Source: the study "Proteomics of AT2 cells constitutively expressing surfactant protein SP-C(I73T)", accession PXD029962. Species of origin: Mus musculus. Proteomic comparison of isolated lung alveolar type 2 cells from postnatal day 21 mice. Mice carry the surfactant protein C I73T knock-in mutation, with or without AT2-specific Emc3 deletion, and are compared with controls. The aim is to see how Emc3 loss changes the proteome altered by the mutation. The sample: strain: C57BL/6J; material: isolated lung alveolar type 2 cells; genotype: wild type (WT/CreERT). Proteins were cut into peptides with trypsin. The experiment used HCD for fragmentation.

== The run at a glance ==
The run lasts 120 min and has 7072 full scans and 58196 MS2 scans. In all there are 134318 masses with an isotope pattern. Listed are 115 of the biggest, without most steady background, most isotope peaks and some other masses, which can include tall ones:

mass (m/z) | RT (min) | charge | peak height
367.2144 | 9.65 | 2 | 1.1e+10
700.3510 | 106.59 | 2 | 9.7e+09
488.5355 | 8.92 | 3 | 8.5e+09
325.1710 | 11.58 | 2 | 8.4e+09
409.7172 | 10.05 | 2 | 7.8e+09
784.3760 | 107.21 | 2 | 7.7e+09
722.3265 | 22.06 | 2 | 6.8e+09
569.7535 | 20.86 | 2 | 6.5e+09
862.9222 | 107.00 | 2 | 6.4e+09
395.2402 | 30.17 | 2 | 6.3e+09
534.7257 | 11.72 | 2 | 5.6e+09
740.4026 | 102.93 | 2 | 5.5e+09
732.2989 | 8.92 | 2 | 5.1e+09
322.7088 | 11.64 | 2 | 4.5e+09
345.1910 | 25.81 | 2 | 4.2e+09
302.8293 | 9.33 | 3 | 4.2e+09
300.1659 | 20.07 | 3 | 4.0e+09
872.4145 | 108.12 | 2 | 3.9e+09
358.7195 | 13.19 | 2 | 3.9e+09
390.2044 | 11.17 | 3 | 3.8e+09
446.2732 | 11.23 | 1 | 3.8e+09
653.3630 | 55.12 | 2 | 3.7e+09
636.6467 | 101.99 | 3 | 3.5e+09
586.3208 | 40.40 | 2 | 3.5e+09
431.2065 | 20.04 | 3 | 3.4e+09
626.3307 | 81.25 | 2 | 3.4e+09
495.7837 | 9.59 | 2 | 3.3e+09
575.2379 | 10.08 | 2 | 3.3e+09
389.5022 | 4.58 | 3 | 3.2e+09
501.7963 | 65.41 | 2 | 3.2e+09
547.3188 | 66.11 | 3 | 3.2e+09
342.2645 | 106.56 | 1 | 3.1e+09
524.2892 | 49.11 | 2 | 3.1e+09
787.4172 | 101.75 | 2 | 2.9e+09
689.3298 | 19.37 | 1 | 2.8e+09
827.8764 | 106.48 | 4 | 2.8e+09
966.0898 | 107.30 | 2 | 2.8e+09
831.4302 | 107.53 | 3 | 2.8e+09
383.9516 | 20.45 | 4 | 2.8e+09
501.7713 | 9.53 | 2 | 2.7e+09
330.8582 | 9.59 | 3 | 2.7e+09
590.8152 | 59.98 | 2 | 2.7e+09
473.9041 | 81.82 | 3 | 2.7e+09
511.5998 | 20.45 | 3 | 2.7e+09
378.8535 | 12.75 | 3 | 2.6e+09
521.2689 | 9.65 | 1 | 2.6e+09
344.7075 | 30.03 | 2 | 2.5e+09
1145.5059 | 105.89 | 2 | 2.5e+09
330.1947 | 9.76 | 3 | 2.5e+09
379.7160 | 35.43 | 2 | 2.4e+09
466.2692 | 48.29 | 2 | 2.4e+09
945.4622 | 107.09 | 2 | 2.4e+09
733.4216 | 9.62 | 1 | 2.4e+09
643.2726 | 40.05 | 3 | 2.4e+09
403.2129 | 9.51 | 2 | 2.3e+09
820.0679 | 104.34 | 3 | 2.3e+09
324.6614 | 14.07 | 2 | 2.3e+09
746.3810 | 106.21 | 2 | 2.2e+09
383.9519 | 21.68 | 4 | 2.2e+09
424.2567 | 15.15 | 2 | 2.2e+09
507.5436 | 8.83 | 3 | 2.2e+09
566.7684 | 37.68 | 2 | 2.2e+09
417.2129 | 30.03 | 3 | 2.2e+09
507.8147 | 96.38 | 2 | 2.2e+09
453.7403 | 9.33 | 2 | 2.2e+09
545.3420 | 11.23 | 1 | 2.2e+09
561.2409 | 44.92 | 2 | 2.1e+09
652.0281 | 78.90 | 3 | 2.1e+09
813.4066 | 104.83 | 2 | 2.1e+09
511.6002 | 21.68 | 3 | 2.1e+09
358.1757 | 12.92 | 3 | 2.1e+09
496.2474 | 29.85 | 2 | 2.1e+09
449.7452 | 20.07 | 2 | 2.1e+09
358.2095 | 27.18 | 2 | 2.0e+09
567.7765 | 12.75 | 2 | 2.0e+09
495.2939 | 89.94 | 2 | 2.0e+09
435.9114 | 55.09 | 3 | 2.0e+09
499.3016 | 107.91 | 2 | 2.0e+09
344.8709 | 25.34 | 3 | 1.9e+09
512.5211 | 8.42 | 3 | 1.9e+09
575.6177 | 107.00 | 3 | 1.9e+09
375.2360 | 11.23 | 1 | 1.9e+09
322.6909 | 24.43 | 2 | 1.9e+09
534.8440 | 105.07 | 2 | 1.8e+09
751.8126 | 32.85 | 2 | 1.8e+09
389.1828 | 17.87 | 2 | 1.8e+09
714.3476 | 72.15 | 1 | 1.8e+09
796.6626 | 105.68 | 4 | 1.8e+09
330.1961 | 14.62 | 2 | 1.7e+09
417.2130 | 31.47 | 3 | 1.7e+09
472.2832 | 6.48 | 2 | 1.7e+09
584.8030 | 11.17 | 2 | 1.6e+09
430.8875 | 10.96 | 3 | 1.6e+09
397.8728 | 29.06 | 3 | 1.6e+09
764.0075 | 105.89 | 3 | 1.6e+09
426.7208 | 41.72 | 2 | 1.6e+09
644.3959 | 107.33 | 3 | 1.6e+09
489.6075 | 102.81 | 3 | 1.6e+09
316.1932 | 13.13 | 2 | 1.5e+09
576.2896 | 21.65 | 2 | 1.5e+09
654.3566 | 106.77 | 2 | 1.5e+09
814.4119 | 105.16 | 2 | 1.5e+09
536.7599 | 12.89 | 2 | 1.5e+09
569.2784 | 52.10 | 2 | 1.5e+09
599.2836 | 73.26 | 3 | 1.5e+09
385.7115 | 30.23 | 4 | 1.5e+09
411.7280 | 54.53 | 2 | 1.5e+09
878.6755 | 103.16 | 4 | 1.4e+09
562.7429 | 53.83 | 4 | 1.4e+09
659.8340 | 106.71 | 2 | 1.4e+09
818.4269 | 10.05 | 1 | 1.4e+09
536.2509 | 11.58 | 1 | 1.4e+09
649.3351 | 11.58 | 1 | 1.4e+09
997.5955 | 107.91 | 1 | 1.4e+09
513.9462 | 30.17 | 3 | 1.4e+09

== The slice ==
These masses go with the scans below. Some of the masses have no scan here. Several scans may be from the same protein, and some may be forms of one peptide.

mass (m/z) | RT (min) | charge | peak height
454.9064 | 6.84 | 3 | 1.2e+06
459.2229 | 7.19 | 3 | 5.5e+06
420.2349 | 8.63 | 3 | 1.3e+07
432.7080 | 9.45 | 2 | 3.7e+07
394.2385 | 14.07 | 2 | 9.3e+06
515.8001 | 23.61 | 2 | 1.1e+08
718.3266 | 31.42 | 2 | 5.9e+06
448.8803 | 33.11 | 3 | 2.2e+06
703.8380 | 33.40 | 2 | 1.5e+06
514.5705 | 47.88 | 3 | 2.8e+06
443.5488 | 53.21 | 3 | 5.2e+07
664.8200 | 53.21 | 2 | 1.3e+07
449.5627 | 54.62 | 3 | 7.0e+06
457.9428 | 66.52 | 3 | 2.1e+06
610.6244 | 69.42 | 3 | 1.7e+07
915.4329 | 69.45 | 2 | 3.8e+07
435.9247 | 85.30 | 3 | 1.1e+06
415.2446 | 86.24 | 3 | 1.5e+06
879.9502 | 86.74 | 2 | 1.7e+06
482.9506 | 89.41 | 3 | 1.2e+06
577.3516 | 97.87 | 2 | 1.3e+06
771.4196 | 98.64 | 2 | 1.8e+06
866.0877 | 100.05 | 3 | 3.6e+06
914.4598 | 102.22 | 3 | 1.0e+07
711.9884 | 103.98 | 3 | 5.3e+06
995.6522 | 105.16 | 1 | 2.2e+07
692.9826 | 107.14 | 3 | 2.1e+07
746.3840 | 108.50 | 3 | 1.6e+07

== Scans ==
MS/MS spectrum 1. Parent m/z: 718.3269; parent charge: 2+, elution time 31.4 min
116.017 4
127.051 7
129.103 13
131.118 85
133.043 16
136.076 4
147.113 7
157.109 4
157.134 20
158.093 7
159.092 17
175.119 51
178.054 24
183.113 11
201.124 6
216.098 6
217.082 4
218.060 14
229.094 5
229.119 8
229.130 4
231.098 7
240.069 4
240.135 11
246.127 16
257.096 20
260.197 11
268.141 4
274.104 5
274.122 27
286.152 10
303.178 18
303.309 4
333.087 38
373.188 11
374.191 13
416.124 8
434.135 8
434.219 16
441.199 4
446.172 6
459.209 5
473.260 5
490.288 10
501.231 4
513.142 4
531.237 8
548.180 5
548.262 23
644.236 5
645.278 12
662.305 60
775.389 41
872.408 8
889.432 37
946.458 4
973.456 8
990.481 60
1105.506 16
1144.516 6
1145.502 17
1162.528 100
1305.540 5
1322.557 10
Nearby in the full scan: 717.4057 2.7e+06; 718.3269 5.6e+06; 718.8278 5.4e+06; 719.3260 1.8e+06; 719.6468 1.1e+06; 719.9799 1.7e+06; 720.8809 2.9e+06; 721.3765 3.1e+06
Ion assignments:
175.119 → y1
303.178 → y2
434.219 → y3
548.262 → y4
662.305 → y5
775.389 → y6
889.432 → y7
990.481 → y8
1105.506 → y9
1162.528 → y10
1322.557 → y11
274.122 → b2
446.172 → b4
157.109 → y1-H2O
158.093 → y1-NH3
286.152 → y2-NH3
531.237 → y4-NH3
645.278 → y5-NH3
872.408 → y7-NH3
973.456 → y8-NH3
1144.516 → y10-H2O
1145.502 → y10-NH3
1305.540 → y11-NH3
644.236 → b6-NH3
246.127 → a2
216.098 → internal TN
217.082 → internal DT
218.060 → internal C(cam)G
229.094 → internal NN
274.104 → internal GDT
333.087 → internal C(cam)GD
434.135 → internal C(cam)GDT
133.043 → imm(C(cam))
Proposed peptides:
1) LC(cam)GDTNLNNMQR (confident, 99%)

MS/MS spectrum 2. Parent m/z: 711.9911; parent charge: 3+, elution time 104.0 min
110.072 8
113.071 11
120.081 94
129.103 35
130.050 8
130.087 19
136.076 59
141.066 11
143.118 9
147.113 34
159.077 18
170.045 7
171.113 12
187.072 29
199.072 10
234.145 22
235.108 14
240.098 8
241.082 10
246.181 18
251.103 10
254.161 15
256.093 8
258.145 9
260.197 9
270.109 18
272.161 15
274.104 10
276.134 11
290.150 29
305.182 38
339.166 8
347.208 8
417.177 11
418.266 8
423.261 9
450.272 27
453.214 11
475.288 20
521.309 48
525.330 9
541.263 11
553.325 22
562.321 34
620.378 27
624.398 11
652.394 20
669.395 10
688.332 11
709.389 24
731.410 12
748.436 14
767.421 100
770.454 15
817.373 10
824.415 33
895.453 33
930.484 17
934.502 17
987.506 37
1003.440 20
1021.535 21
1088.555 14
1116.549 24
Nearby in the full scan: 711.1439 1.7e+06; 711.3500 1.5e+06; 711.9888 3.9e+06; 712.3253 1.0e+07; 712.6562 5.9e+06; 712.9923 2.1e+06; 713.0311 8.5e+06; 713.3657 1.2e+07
Ion assignments:
147.113 → y1
234.145 → y2
305.182 → y3
418.266 → y4
475.288 → y5
562.321 → y6
709.389 → y7
824.415 → y8
895.453 → y9
171.113 → b1
129.103 → y1-H2O
130.087 → y1-NH3
143.118 → a1
258.145 → internal SGI
272.161 → internal IAS
120.081 → imm(F)
Proposed peptides:
1) (cam)-LGMTDAFEEGMADFSGIASK (unlikely, 20%)
2) LGMTDAFEE(cam)GMADFSGIASK (unlikely, 15%)
3) LGMTDAFE(cam)EGMADFSGIASK (unlikely, 10%)
4) LGMTDAFEEGM(cam)ADFSGIASK (unlikely, 10%)
5) none of these (possible, 45%)

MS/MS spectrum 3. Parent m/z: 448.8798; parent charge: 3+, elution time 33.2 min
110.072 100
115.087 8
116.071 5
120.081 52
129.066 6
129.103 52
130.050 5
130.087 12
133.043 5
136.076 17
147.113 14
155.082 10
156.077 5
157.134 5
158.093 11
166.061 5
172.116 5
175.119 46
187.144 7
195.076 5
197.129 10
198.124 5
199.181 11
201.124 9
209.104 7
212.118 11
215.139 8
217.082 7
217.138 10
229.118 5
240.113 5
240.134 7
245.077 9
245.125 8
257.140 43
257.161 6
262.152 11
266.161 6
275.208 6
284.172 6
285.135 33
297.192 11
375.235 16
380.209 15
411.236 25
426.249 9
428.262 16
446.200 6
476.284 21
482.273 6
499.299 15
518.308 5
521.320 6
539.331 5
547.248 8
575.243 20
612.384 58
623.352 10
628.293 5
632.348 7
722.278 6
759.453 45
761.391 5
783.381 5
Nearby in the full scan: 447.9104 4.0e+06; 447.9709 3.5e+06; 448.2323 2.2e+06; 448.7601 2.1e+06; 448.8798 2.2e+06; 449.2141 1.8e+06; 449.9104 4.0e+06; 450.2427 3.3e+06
Ion assignments:
175.119 → y1
262.152 → y2
375.235 → y3
476.284 → y4
623.352 → y5
446.200 → b4
575.243 → b5
722.278 → b6
158.093 → y1-NH3
245.125 → y2-NH3
547.248 → a5
120.081 → imm(F)
Proposed peptides:
1) SSRDEM(ox)FTLSR (confident, 99%)

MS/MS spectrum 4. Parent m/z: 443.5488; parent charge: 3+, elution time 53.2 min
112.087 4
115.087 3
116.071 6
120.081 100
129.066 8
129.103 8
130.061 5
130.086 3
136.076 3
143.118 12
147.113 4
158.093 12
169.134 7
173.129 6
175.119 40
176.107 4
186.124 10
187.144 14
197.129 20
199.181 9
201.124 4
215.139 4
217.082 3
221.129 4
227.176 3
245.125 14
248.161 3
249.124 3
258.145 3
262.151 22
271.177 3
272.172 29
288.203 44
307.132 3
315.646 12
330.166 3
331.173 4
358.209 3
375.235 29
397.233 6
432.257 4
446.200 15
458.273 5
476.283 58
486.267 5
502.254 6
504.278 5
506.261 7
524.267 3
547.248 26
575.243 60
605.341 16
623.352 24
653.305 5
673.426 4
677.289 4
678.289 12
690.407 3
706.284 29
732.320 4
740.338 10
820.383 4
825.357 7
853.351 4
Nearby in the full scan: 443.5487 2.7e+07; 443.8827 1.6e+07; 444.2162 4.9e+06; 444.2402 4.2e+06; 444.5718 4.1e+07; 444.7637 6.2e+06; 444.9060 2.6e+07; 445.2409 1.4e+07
Relative to scan 3, the neutral mass is about 15.99 Da lighter. Shared peaks include that scan's b4, b5, y1, y2, y3, y4 and y5. Moved by the same mass: that scan's b6 to 706.284.
Ion assignments:
175.119 → y1
262.151 → y2
375.235 → y3
476.283 → y4
623.352 → y5
331.173 → b3
446.200 → b4
575.243 → b5
706.284 → b6
853.351 → b7
158.093 → y1-NH3
245.125 → y2-NH3
358.209 → y3-NH3
458.273 → y4-H2O
605.341 → y5-H2O
547.248 → a5
678.289 → a6
825.357 → a7
173.129 → internal LS-CO
187.144 → internal TL-CO
197.129 → internal TL-H2O
201.124 → internal LS
215.139 → internal TL
221.129 → internal FT-CO
249.124 → internal FT
112.087 → imm(R-NH3)
120.081 → imm(F)
Proposed peptides:
1) SSRDEMFTLSR (confident, 99%)

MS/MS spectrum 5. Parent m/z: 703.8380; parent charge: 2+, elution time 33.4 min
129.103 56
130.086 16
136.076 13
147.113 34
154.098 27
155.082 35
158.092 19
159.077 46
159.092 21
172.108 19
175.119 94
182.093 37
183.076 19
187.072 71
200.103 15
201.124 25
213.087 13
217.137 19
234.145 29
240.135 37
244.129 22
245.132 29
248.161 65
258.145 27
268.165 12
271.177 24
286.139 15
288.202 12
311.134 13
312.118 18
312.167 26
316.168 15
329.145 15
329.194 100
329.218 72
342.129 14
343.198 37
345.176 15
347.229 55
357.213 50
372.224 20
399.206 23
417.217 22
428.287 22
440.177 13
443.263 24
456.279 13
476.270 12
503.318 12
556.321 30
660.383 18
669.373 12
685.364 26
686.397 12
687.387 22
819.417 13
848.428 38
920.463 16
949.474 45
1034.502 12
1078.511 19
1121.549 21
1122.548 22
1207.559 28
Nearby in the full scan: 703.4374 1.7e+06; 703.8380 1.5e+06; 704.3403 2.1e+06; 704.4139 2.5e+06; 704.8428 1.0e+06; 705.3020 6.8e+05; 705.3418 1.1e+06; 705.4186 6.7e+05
Ion assignments:
175.119 → y1
329.194 → y3
556.321 → y5
685.364 → y6
848.428 → y7
949.474 → y8
1078.511 → y9
1207.559 → y10
200.103 → b2
329.145 → b3
158.092 → y1-NH3
312.167 → y3-NH3
182.093 → b2-H2O
183.076 → b2-NH3
311.134 → b3-H2O
312.118 → b3-NH3
440.177 → b4-H2O
172.108 → a2
268.165 → internal IPG
136.076 → imm(Y)
Proposed peptides:
1) QAEETYENIPGR (probable, 90%)

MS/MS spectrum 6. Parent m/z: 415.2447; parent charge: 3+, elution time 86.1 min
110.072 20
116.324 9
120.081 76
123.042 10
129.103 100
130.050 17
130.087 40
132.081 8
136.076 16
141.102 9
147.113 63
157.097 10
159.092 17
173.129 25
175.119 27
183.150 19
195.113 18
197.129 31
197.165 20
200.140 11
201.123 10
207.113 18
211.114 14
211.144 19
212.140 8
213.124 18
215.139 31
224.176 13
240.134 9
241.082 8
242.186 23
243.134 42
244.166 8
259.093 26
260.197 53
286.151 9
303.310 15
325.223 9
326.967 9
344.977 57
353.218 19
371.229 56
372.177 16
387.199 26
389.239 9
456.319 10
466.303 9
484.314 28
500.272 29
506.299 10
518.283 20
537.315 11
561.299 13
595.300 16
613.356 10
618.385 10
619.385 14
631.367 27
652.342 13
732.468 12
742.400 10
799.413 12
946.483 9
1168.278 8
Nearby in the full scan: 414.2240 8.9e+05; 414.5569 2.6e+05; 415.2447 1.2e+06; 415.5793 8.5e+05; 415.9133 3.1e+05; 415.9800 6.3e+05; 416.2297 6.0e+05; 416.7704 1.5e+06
Ion assignments:
147.113 → y1
260.197 → y2
389.239 → y3
518.283 → y4
631.367 → y5
242.186 → b2
371.229 → b3
484.314 → b4
613.356 → b5
129.103 → y1-H2O
130.087 → y1-NH3
500.272 → y4-H2O
742.400 → y6-H2O
224.176 → b2-H2O
353.218 → b3-H2O
466.303 → b4-H2O
456.319 → a4
372.177 → internal ELE
Proposed peptides:
1) KLELELEELK (confident, 99%)

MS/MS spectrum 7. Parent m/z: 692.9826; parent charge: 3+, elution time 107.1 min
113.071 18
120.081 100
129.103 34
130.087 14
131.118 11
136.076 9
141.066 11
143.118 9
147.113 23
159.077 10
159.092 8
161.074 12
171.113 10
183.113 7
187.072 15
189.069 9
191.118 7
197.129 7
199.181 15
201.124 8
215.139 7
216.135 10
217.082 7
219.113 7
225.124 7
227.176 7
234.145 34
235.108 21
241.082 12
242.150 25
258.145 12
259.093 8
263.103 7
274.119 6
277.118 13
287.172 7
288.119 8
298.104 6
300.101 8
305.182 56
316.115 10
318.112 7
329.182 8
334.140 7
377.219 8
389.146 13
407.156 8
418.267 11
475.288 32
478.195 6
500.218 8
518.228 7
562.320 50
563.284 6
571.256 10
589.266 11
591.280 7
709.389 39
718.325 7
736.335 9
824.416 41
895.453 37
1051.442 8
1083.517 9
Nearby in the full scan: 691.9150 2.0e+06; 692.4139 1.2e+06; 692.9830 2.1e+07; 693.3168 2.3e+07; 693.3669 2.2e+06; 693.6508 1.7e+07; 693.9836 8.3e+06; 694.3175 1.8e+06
Ion assignments:
147.113 → y1
234.145 → y2
305.182 → y3
418.267 → y4
475.288 → y5
562.320 → y6
709.389 → y7
824.416 → y8
895.453 → y9
1083.517 → y11
171.113 → b2
518.228 → b5
589.266 → b6
736.335 → b7
1051.442 → b10
129.103 → y1-H2O
130.087 → y1-NH3
216.135 → y2-H2O
287.172 → y3-H2O
201.124 → y4-NH3++
500.218 → b5-H2O
571.256 → b6-H2O
718.325 → b7-H2O
143.118 → a2
141.066 → internal AS-H2O
159.077 → internal AS
161.074 → internal GM-CO
187.072 → internal DA
189.069 → internal GM
191.118 → internal AF-CO
217.082 → internal TD
219.113 → internal AF
235.108 → internal FS
241.082 → internal EE-H2O
242.150 → internal GIA
258.145 → internal SGI
259.093 → internal EE
263.103 → internal DF
277.118 → internal FE
288.119 → internal TDA
298.104 → internal EEG-H2O
300.101 → internal EGM-H2O
316.115 → internal EEG
318.112 → internal EGM
329.182 → internal SGIA
334.140 → internal DAF
407.156 → internal DFSG
120.081 → imm(F)
Proposed peptides:
1) LGMTDAFEEGMADFSGIASK (confident, 99%)

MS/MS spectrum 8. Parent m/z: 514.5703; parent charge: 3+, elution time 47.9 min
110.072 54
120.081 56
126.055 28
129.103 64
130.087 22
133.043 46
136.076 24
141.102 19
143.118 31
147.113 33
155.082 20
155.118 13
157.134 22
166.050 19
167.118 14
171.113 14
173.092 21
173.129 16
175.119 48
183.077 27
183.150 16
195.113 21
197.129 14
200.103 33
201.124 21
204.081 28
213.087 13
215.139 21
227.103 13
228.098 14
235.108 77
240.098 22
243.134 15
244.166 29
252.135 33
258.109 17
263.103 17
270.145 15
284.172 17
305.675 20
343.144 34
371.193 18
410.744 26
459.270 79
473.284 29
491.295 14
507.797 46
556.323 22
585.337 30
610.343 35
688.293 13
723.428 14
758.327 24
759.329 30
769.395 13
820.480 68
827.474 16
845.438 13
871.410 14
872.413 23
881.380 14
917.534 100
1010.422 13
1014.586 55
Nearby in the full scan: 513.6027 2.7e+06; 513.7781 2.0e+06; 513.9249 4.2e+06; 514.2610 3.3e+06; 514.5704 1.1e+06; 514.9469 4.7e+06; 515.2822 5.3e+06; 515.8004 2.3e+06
Ion assignments:
175.119 → y1
491.295 → y4
881.380 → y7
1010.422 → y8
263.103 → b2
473.284 → y4-H2O
235.108 → a2
120.081 → imm(F)
133.043 → imm(C(cam))
Proposed peptides:
1) DFVGLEDC(cam)DKSTR (probable, 90%)
Probable second peptide in the scan: LSC(cam)APPPPIHAINR/3 at m/z 514.95, with b2 201.124, y5 610.343, y6 723.428, y7 820.480, y8 917.534, y9 1014.586

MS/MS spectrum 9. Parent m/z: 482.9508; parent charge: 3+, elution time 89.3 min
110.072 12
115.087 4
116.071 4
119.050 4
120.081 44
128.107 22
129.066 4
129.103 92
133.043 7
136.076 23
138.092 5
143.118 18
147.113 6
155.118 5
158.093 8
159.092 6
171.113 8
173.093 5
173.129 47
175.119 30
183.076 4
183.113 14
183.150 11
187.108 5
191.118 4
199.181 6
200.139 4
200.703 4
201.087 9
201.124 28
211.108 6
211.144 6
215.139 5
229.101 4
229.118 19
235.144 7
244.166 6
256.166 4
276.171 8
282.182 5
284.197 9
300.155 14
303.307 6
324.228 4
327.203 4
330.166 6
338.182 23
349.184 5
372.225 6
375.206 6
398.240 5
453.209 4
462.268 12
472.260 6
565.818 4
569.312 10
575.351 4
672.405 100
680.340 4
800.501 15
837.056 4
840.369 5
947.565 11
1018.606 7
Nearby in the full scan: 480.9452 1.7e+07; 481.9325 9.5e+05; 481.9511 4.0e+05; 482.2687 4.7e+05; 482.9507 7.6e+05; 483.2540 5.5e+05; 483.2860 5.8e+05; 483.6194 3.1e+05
Ion assignments:
175.119 → y1
349.184 → y3
462.268 → y4
575.351 → y5
672.405 → y6
800.501 → y7
947.565 → y8
1018.606 → y9
201.124 → b2
158.093 → y1-NH3
565.818 → y10-NH3++
183.113 → b2-H2O
282.182 → b3-H2O
173.129 → a2
173.093 → internal EA-CO
183.076 → internal EA-H2O
183.150 → internal PL-CO
201.087 → internal EA
211.108 → internal VE-H2O
211.144 → internal PL
229.118 → internal VE
276.171 → internal FK
300.155 → internal VEA
324.228 → internal PLL
330.166 → internal TVE
120.081 → imm(F)
Proposed peptides:
1) VTVEAFKPLLSSR (confident, 99%)

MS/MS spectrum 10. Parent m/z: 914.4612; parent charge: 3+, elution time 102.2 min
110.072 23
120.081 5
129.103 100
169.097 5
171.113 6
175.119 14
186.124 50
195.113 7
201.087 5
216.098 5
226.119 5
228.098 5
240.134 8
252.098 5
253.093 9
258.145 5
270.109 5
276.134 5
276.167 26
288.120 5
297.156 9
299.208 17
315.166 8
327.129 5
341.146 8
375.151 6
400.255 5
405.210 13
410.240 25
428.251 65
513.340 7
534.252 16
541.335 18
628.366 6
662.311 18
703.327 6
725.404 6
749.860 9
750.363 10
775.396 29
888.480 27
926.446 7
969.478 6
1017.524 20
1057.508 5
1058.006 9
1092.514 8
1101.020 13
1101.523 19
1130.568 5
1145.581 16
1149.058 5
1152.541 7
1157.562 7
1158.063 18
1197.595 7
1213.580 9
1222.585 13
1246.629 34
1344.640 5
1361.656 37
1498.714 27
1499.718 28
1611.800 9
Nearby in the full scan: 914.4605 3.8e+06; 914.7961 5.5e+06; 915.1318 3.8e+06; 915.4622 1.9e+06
Ion assignments:
175.119 → y1
276.167 → y2
405.210 → y3
534.252 → y4
662.311 → y5
775.396 → y6
888.480 → y7
1017.524 → y8
1145.581 → y9
1246.629 → y10
1361.656 → y11
1498.714 → y12
749.860 → y12++
1611.800 → y13
1057.508 → y18++
1101.020 → y19++
1157.562 → y20++
171.113 → b2
299.208 → b3
428.251 → b4
541.335 → b5
628.366 → b6
1130.568 → b11
1344.640 → y11-NH3
1092.514 → y19-NH3++
1149.058 → y20-NH3++
1213.580 → y21-NH3++
410.240 → b4-H2O
400.255 → a4
513.340 → a5
186.124 → internal GK
201.087 → internal AE
216.098 → internal SQ
240.134 → internal KE-H2O
253.093 → internal HD
258.145 → internal KE
270.109 → internal SAE-H2O
288.120 → internal SAE
297.156 → internal GKE-H2O
315.166 → internal GKE
375.151 → internal SSAE
110.072 → imm(H)
750.363 → y12++ isotope
1058.006 → y18++ isotope
1101.523 → y19++ isotope
1158.063 → y20++ isotope
1499.718 → y12 isotope
Proposed peptides:
1) LGKELSSAESQLHDTQELLQEETR (confident, 99%)

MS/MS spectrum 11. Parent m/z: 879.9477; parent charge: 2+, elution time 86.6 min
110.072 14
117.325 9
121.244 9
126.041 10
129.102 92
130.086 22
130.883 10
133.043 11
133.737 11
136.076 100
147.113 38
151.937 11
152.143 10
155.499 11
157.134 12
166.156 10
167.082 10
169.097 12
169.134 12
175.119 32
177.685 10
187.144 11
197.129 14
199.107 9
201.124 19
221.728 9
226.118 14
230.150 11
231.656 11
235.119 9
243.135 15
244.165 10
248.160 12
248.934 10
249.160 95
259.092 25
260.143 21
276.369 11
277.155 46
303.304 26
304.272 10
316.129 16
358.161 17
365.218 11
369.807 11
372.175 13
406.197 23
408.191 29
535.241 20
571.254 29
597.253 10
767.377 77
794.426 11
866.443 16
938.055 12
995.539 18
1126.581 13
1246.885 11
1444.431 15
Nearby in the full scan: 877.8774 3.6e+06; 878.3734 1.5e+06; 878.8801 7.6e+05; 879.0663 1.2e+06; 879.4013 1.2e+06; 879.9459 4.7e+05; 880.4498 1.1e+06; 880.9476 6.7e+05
Ion assignments:
147.113 → y1
248.160 → y2
408.191 → y3
571.254 → y4
767.377 → y6
866.443 → y7
277.155 → b2
406.197 → b3
535.241 → b4
129.102 → y1-H2O
130.086 → y1-NH3
230.150 → y2-H2O
249.160 → a2
169.134 → internal VP-CO
197.129 → internal VP
243.135 → internal LE
259.092 → internal EE
260.143 → internal MK
358.161 → internal EEV
372.175 → internal LEE
133.043 → imm(C(cam))
136.076 → imm(Y)
Proposed peptides:
1) YLEEVMKVPVYC(cam)TK (confident, 99%)

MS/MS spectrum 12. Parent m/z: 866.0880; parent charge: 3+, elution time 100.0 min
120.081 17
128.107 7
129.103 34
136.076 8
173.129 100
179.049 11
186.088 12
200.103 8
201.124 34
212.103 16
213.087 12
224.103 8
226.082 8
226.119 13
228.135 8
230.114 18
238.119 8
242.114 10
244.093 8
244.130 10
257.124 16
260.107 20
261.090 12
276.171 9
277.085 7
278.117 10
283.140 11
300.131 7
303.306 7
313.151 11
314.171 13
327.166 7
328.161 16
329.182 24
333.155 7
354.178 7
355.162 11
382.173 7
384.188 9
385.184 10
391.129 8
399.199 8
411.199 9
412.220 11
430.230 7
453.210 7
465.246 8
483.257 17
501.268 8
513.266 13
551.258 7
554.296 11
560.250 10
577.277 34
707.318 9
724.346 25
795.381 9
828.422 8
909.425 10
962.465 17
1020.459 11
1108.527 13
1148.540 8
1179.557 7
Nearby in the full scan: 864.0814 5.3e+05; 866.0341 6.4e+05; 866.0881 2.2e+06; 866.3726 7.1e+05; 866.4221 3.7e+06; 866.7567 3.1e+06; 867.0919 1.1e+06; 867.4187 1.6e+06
Ion assignments:
278.117 → y2
577.277 → y5
724.346 → y6
795.381 → y7
909.425 → y8
1108.527 → y10
1179.557 → y11
201.124 → b2
329.182 → b3
430.230 → b4
501.268 → b5
828.422 → b9
260.107 → y2-H2O
261.090 → y2-NH3
560.250 → y5-NH3
707.318 → y6-NH3
1020.459 → y9-NH3
412.220 → b4-H2O
483.257 → b5-H2O
554.296 → b6-H2O
173.129 → a2
186.088 → internal AN
200.103 → internal AQ
212.103 → internal QT-H2O
226.119 → internal TAA-H2O
228.135 → internal VQ
230.114 → internal QT
244.130 → internal TAA
257.124 → internal AAN
276.171 → internal FK
300.131 → internal GNQ
328.161 → internal AAAN
333.155 → internal NAF
385.184 → internal AAQN
120.081 → imm(F)
Proposed peptides:
1) TVQTAAANAASTAATSAAQNAFKGNQM (probable, 90%)

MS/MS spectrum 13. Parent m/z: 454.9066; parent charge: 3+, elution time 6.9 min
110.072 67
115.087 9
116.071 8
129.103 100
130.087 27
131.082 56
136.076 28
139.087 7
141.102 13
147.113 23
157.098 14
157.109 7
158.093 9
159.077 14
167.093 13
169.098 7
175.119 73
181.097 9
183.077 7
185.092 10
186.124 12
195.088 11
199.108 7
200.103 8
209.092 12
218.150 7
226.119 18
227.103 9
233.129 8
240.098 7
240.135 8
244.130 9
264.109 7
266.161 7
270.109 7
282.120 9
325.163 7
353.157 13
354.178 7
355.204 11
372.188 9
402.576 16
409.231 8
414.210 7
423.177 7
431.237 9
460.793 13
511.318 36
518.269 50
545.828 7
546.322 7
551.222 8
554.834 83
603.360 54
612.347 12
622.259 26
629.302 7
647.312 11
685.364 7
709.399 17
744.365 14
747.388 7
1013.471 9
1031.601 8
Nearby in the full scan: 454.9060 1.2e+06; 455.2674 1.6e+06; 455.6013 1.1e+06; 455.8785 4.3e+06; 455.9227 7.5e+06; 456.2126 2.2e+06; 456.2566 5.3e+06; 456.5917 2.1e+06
Ion assignments:
147.113 → y1
218.150 → y2
244.130 → b2
372.188 → b3
129.103 → y1-H2O
130.087 → y1-NH3
226.119 → b2-H2O
227.103 → b2-NH3
354.178 → b3-H2O
136.076 → imm(Y)
Proposed peptides:
1) DKQPYEQK(cam)AAK (unlikely, 30%)
2) none of these (likely, 70%)

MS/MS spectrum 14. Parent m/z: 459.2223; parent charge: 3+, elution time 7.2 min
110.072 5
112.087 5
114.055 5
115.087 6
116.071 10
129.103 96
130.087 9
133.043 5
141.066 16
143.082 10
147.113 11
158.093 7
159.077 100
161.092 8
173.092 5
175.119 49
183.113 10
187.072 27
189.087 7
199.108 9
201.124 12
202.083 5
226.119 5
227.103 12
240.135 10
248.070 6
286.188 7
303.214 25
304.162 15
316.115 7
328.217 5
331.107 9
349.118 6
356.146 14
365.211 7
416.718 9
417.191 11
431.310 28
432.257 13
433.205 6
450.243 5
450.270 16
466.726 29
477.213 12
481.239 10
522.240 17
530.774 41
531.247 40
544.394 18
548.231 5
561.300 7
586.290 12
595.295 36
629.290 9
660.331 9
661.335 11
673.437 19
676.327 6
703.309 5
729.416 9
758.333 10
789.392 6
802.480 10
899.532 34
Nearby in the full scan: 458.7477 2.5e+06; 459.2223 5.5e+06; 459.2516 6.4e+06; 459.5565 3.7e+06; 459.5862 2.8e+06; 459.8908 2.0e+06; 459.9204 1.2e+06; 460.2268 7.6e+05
Ion assignments:
147.113 → y1
303.214 → y2
432.257 → y3
561.300 → y4
676.327 → y5
416.718 → y6++
481.239 → y7++
530.774 → y8++
595.295 → y9++
187.072 → b2
316.115 → b3
129.103 → y1-H2O
130.087 → y1-NH3
286.188 → y2-NH3
586.290 → y9-H2O++
159.077 → a2
112.087 → imm(R-NH3)
Proposed peptides:
1) DAEVERDEERK (confident, 99%)

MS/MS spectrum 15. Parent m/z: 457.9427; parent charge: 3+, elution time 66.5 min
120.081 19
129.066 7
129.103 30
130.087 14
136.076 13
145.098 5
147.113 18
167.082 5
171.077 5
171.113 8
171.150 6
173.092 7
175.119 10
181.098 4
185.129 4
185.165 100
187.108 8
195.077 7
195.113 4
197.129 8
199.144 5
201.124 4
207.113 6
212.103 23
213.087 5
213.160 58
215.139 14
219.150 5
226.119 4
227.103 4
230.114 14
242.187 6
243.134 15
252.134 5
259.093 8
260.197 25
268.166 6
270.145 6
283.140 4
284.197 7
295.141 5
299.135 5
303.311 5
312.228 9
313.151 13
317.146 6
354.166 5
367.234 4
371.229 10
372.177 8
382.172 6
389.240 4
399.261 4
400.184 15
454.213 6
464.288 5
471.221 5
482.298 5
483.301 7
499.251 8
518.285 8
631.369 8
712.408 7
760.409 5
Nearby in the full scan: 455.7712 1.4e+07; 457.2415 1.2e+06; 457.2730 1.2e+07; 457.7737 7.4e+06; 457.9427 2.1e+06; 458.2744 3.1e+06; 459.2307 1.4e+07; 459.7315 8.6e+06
Compared with scan 6, this peptide measures about 128.09 Da heavier. The peaks in common include that scan's y1, y2, y3, y4 and y5.
Ion assignments:
147.113 → y1
260.197 → y2
389.240 → y3
518.285 → y4
631.369 → y5
760.409 → y6
129.103 → b2++
371.229 → b6++
130.087 → y1-NH3
242.187 → y2-H2O
482.298 → b4-NH3
Proposed peptides:
1) KKLELELEELK (confident, 99%)

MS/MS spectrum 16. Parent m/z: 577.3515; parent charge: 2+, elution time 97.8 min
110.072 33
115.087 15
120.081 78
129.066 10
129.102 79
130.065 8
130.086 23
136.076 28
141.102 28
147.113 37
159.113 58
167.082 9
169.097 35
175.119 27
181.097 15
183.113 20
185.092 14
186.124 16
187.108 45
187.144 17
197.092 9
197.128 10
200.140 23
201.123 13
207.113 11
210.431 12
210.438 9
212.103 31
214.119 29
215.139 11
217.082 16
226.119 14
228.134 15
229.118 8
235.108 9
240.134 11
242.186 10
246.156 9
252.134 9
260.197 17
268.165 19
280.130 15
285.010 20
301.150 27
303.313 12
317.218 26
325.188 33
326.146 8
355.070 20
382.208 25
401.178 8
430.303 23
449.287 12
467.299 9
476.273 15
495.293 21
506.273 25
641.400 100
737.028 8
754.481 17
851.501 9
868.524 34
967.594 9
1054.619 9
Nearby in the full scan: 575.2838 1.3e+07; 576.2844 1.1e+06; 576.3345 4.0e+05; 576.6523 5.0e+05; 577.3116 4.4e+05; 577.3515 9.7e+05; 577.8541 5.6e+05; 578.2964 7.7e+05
Ion assignments:
147.113 → y1
260.197 → y2
317.218 → y3
430.303 → y4
641.400 → y6
754.481 → y7
868.524 → y8
967.594 → y9
1054.619 → y10
187.108 → b2
129.102 → y1-H2O
130.086 → y1-NH3
242.186 → y2-H2O
851.501 → y8-NH3
169.097 → b2-H2O
268.165 → b3-H2O
382.208 → b4-H2O
495.293 → b5-H2O
159.113 → a2
301.150 → internal SVN
325.188 → internal NLP
Proposed peptides:
1) VSVNLPNIGIK (confident, 99%)

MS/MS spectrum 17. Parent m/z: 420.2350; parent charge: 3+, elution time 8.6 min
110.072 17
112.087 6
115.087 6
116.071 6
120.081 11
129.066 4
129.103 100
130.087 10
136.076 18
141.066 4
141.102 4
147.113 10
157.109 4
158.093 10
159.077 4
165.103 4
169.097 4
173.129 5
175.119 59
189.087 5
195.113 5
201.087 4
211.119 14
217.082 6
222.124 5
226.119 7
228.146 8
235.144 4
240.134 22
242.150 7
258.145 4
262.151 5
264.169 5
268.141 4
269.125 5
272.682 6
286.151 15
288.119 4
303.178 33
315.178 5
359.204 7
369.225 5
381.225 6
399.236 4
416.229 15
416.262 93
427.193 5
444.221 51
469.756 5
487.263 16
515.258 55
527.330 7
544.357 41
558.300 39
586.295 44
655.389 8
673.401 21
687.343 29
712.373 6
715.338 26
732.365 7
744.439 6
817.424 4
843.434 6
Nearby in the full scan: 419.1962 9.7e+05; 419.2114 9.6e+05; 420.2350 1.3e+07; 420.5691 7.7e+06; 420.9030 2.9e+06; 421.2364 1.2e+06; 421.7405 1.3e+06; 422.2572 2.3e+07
Ion assignments:
175.119 → y1
303.178 → y2
416.262 → y3
544.357 → y4
272.682 → y4++
673.401 → y5
744.439 → y6
228.146 → b2
315.178 → b3
158.093 → b3++
444.221 → b4
515.258 → b5
586.295 → b6
715.338 → b7
843.434 → b8
157.109 → y1-H2O
286.151 → y2-NH3
399.236 → y3-NH3
527.330 → y4-NH3
264.169 → y4-NH3++
655.389 → y5-H2O
211.119 → b2-NH3
427.193 → b4-NH3
469.756 → b9-H2O++
416.229 → a4
487.263 → a5
558.300 → a6
687.343 → a7
189.087 → internal SE-CO
201.087 → internal EA
217.082 → internal SE
240.134 → internal EK-H2O
242.150 → internal LQ
258.145 → internal EK
288.119 → internal SEA
112.087 → imm(R-NH3)
Proposed peptides:
1) ARSEAAEKLQR (confident, 99%)

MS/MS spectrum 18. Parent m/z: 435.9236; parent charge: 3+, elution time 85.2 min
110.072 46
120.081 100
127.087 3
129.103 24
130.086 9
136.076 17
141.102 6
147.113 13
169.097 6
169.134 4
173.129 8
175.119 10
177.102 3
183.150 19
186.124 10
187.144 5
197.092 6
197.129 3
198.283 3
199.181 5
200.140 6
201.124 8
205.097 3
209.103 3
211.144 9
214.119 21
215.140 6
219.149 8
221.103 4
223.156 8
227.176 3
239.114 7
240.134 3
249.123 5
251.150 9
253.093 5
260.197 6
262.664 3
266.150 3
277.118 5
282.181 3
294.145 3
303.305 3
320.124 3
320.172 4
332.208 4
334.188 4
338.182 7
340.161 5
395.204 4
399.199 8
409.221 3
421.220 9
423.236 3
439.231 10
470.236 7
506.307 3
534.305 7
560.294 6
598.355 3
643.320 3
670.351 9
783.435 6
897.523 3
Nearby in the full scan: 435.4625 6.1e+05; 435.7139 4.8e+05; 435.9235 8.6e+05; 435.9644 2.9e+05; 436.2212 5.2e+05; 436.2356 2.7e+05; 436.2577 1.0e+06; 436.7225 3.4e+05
Ion assignments:
147.113 → y1
399.199 → y3
470.236 → y4
670.351 → y6
783.435 → y7
214.119 → b2
129.103 → y1-H2O
130.086 → y1-NH3
197.092 → b2-NH3
186.124 → a2
409.221 → internal SLAH
110.072 → imm(H)
Proposed peptides:
1) VNVPLISLAHDK (confident, 99%)

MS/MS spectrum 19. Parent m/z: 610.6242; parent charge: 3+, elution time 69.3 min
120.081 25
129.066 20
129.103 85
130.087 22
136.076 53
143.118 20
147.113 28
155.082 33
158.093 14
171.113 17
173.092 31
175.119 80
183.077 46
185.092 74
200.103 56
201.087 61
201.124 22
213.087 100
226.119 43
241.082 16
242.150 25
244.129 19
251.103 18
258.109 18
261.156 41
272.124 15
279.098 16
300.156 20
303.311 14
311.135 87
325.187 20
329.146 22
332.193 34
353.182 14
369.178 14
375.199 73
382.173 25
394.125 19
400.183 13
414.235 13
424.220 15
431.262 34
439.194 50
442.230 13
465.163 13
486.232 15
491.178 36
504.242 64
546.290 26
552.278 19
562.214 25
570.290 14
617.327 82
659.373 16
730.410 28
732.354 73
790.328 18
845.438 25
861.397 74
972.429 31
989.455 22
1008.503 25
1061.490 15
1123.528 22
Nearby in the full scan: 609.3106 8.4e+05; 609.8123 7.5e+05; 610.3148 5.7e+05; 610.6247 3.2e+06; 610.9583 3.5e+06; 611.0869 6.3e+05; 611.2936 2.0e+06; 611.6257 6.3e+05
Ion assignments:
175.119 → y1
375.199 → y3
504.242 → y4
617.327 → y5
732.354 → y6
861.397 → y7
989.455 → y8
201.087 → b2
329.146 → b3
400.183 → b4
570.290 → b6
158.093 → y1-NH3
486.232 → y4-H2O
972.429 → y8-NH3
183.077 → b2-H2O
311.135 → b3-H2O
382.173 → b4-H2O
439.194 → b5-H2O
552.278 → b6-H2O
173.092 → a2
129.066 → internal AG
143.118 → internal GL-CO
171.113 → internal GL
200.103 → internal AQ
242.150 → internal AGL
258.109 → internal QE
272.124 → internal AEA
Proposed peptides:
1) EAQAGLAEAQEDLEAER (confident, 99%)

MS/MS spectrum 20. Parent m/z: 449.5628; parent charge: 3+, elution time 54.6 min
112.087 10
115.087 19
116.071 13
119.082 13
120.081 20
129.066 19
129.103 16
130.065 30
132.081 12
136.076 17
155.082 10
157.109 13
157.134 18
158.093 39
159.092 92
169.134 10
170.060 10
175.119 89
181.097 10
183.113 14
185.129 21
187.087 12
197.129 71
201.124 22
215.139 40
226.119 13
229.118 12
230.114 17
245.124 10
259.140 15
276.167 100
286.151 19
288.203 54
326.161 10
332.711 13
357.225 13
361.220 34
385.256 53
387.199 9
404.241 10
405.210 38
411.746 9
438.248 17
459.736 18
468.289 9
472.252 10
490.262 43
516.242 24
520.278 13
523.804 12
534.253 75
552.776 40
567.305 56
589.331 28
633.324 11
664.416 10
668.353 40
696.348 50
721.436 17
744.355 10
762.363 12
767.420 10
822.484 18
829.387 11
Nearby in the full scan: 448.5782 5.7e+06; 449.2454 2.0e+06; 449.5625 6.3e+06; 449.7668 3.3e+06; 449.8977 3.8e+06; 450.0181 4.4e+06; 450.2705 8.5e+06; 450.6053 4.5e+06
Ion assignments:
175.119 → y1
276.167 → y2
405.210 → y3
534.253 → y4
633.324 → y5
762.363 → y6
459.736 → y7++
552.776 → y8++
157.109 → y1-H2O
158.093 → y1-NH3
259.140 → y2-NH3
387.199 → y3-H2O
516.242 → y4-H2O
744.355 → y6-H2O
567.305 → b4-H2O
696.348 → b5-H2O
215.139 → a2
201.124 → internal EV-CO
229.118 → internal EV
286.151 → internal RE
112.087 → imm(R-NH3)
159.092 → imm(W)
Proposed peptides:
1) ELWREVEETR (confident, 99%)

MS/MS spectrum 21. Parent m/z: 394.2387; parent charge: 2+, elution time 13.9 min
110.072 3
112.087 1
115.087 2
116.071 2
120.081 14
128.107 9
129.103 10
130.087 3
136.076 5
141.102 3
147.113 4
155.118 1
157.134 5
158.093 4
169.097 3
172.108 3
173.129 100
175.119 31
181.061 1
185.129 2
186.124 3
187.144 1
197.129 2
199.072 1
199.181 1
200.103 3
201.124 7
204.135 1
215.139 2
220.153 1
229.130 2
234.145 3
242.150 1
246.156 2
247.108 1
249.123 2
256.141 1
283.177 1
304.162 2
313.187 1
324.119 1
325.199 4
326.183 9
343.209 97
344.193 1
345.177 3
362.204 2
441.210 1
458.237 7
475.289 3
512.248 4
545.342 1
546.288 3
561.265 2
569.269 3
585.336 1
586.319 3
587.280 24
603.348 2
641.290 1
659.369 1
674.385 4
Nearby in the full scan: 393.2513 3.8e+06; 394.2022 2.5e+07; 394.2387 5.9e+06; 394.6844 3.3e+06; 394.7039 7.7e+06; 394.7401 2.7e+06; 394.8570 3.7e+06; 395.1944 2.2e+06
Ion assignments:
147.113 → y1
234.145 → y2
362.204 → y3
475.289 → y4
603.348 → y5
674.385 → y6
185.129 → b2
313.187 → b3
129.103 → y1-H2O
130.087 → y1-NH3
344.193 → y3-H2O
345.177 → y3-NH3
585.336 → y5-H2O
586.319 → y5-NH3
157.134 → a2
Proposed peptides:
1) LAQLQSK (probable, 90%)

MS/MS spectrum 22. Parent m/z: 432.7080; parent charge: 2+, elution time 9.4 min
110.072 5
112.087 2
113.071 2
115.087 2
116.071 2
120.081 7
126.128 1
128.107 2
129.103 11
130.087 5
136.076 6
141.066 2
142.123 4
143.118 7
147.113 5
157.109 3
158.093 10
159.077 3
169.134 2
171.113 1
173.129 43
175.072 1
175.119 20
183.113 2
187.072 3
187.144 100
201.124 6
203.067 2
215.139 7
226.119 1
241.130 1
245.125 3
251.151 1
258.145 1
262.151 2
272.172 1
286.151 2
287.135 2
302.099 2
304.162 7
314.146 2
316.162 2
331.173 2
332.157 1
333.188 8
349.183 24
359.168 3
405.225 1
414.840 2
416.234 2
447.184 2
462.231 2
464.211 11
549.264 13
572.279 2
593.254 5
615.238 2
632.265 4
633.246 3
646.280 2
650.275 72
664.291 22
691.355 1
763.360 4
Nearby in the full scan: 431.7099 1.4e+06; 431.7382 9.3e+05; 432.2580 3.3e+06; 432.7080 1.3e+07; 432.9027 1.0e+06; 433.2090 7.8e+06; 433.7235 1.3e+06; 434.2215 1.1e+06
Ion assignments:
175.119 → y1
262.151 → y2
349.183 → y3
464.211 → y4
593.254 → y5
650.275 → y6
763.360 → y7
215.139 → b2
157.109 → y1-H2O
158.093 → y1-NH3
245.125 → y2-NH3
331.173 → y3-H2O
332.157 → y3-NH3
447.184 → y4-NH3
632.265 → y6-H2O
633.246 → y6-NH3
187.144 → a2
143.118 → internal LG-CO
159.077 → internal GE-CO
171.113 → internal LG
175.072 → internal SS
187.072 → internal GE
203.067 → internal DS
302.099 → internal GED
112.087 → imm(R-NH3)
Proposed peptides:
1) TLGEDSSR (confident, 99%)

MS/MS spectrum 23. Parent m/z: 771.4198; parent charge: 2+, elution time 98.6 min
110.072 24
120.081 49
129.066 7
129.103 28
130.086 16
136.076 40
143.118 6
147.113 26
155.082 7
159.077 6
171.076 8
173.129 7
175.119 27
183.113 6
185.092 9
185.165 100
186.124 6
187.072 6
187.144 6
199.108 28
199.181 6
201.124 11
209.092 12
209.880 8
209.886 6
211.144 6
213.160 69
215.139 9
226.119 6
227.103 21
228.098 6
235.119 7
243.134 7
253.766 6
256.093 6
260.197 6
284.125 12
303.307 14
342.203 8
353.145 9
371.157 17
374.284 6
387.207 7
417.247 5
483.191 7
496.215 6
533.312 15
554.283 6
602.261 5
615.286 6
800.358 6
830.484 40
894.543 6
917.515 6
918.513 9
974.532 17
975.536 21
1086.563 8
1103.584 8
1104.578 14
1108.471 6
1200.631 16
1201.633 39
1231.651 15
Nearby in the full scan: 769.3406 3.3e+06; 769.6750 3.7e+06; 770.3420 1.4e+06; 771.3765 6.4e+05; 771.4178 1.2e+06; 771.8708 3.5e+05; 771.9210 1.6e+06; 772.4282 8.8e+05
Ion assignments:
147.113 → y1
260.197 → y2
533.312 → y4
830.484 → y7
917.515 → y8
974.532 → y9
1103.584 → y10
1200.631 → y11
213.160 → b2
342.203 → b3
129.103 → y1-H2O
130.086 → y1-NH3
185.165 → a2
284.125 → internal PEG
371.157 → internal PEGS
387.207 → internal LC(cam)L
Proposed peptides:
1) VLEPEGSPSLC(cam)LLK (confident, 99%)

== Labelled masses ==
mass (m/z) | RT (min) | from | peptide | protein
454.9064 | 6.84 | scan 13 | DKQPYEQK(cam)AAK (only a guess) | Hmgb2, if the peptide is right
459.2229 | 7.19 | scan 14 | DAEVERDEERK | Myh14
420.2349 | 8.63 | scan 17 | ARSEAAEKLQR | Myh14
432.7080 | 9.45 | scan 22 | TLGEDSSR | Serpinb6b
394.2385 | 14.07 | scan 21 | LAQLQSK | Ift140
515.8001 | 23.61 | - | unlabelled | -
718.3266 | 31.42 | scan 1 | LC(cam)GDTNLNNMQR | Ipo5
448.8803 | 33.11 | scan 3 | SSRDEM(ox)FTLSR | Myh14
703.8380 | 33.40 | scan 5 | QAEETYENIPGR | Ipo5
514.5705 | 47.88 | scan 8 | DFVGLEDC(cam)DKSTR | Ift140
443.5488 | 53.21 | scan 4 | SSRDEMFTLSR | Myh14
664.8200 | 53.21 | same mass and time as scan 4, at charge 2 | SSRDEMFTLSR | Myh14
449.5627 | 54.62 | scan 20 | ELWREVEETR | Myh14
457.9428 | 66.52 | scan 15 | KKLELELEELK | Myh14
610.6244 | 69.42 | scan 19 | EAQAGLAEAQEDLEAER | Myh14
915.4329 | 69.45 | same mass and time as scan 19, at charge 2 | EAQAGLAEAQEDLEAER | Myh14
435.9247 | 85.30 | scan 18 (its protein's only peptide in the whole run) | VNVPLISLAHDK | Rpgrip1l (rests on one peptide)
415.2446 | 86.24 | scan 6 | KLELELEELK | Myh14
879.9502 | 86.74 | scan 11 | YLEEVMKVPVYC(cam)TK | Pgm3
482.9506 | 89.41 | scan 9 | VTVEAFKPLLSSR | Psmg1
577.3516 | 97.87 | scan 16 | VSVNLPNIGIK | Mvk
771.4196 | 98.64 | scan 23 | VLEPEGSPSLC(cam)LLK | Malt1
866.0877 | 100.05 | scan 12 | TVQTAAANAASTAATSAAQNAFKGNQM | Scamp1
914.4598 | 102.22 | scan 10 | LGKELSSAESQLHDTQELLQEETR | Myh14
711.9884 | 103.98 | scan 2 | (cam)-LGMTDAFEEGMADFSGIASK (only a guess) | Serpinb6b, if the peptide is right
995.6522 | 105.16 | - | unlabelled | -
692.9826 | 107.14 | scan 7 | LGMTDAFEEGMADFSGIASK | Serpinb6b
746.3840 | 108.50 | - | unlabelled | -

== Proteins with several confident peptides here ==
- Scans 1 and 5: 2 peptides of Importin-5 (Ipo5, Q8BKC5). These scans cover residues 28-39 and 265-276 of its 1097 residues.
- Scans 3, 4, 6, 10, 14, 15, 17, 19 and 20: 8 peptides of Myosin-14 (Myh14, Q6URW6). These scans cover residues 1136-1152, 1295-1305, 1327-1350, 1621-1631, 1641-1651 and 1677-1697 of its 2000 residues.
- Scans 7 and 22: 2 peptides of NK13 (Serpinb6b, O08804). These scans cover residues 18-25 and 291-310 of its 377 residues. Scan 2 may belong here too.
- Scans 8 and 21: 2 peptides of Intraflagellar transport protein 140 homolog (Ift140, E9PY46). These scans cover residues 762-774 and 1330-1336 of its 1464 residues.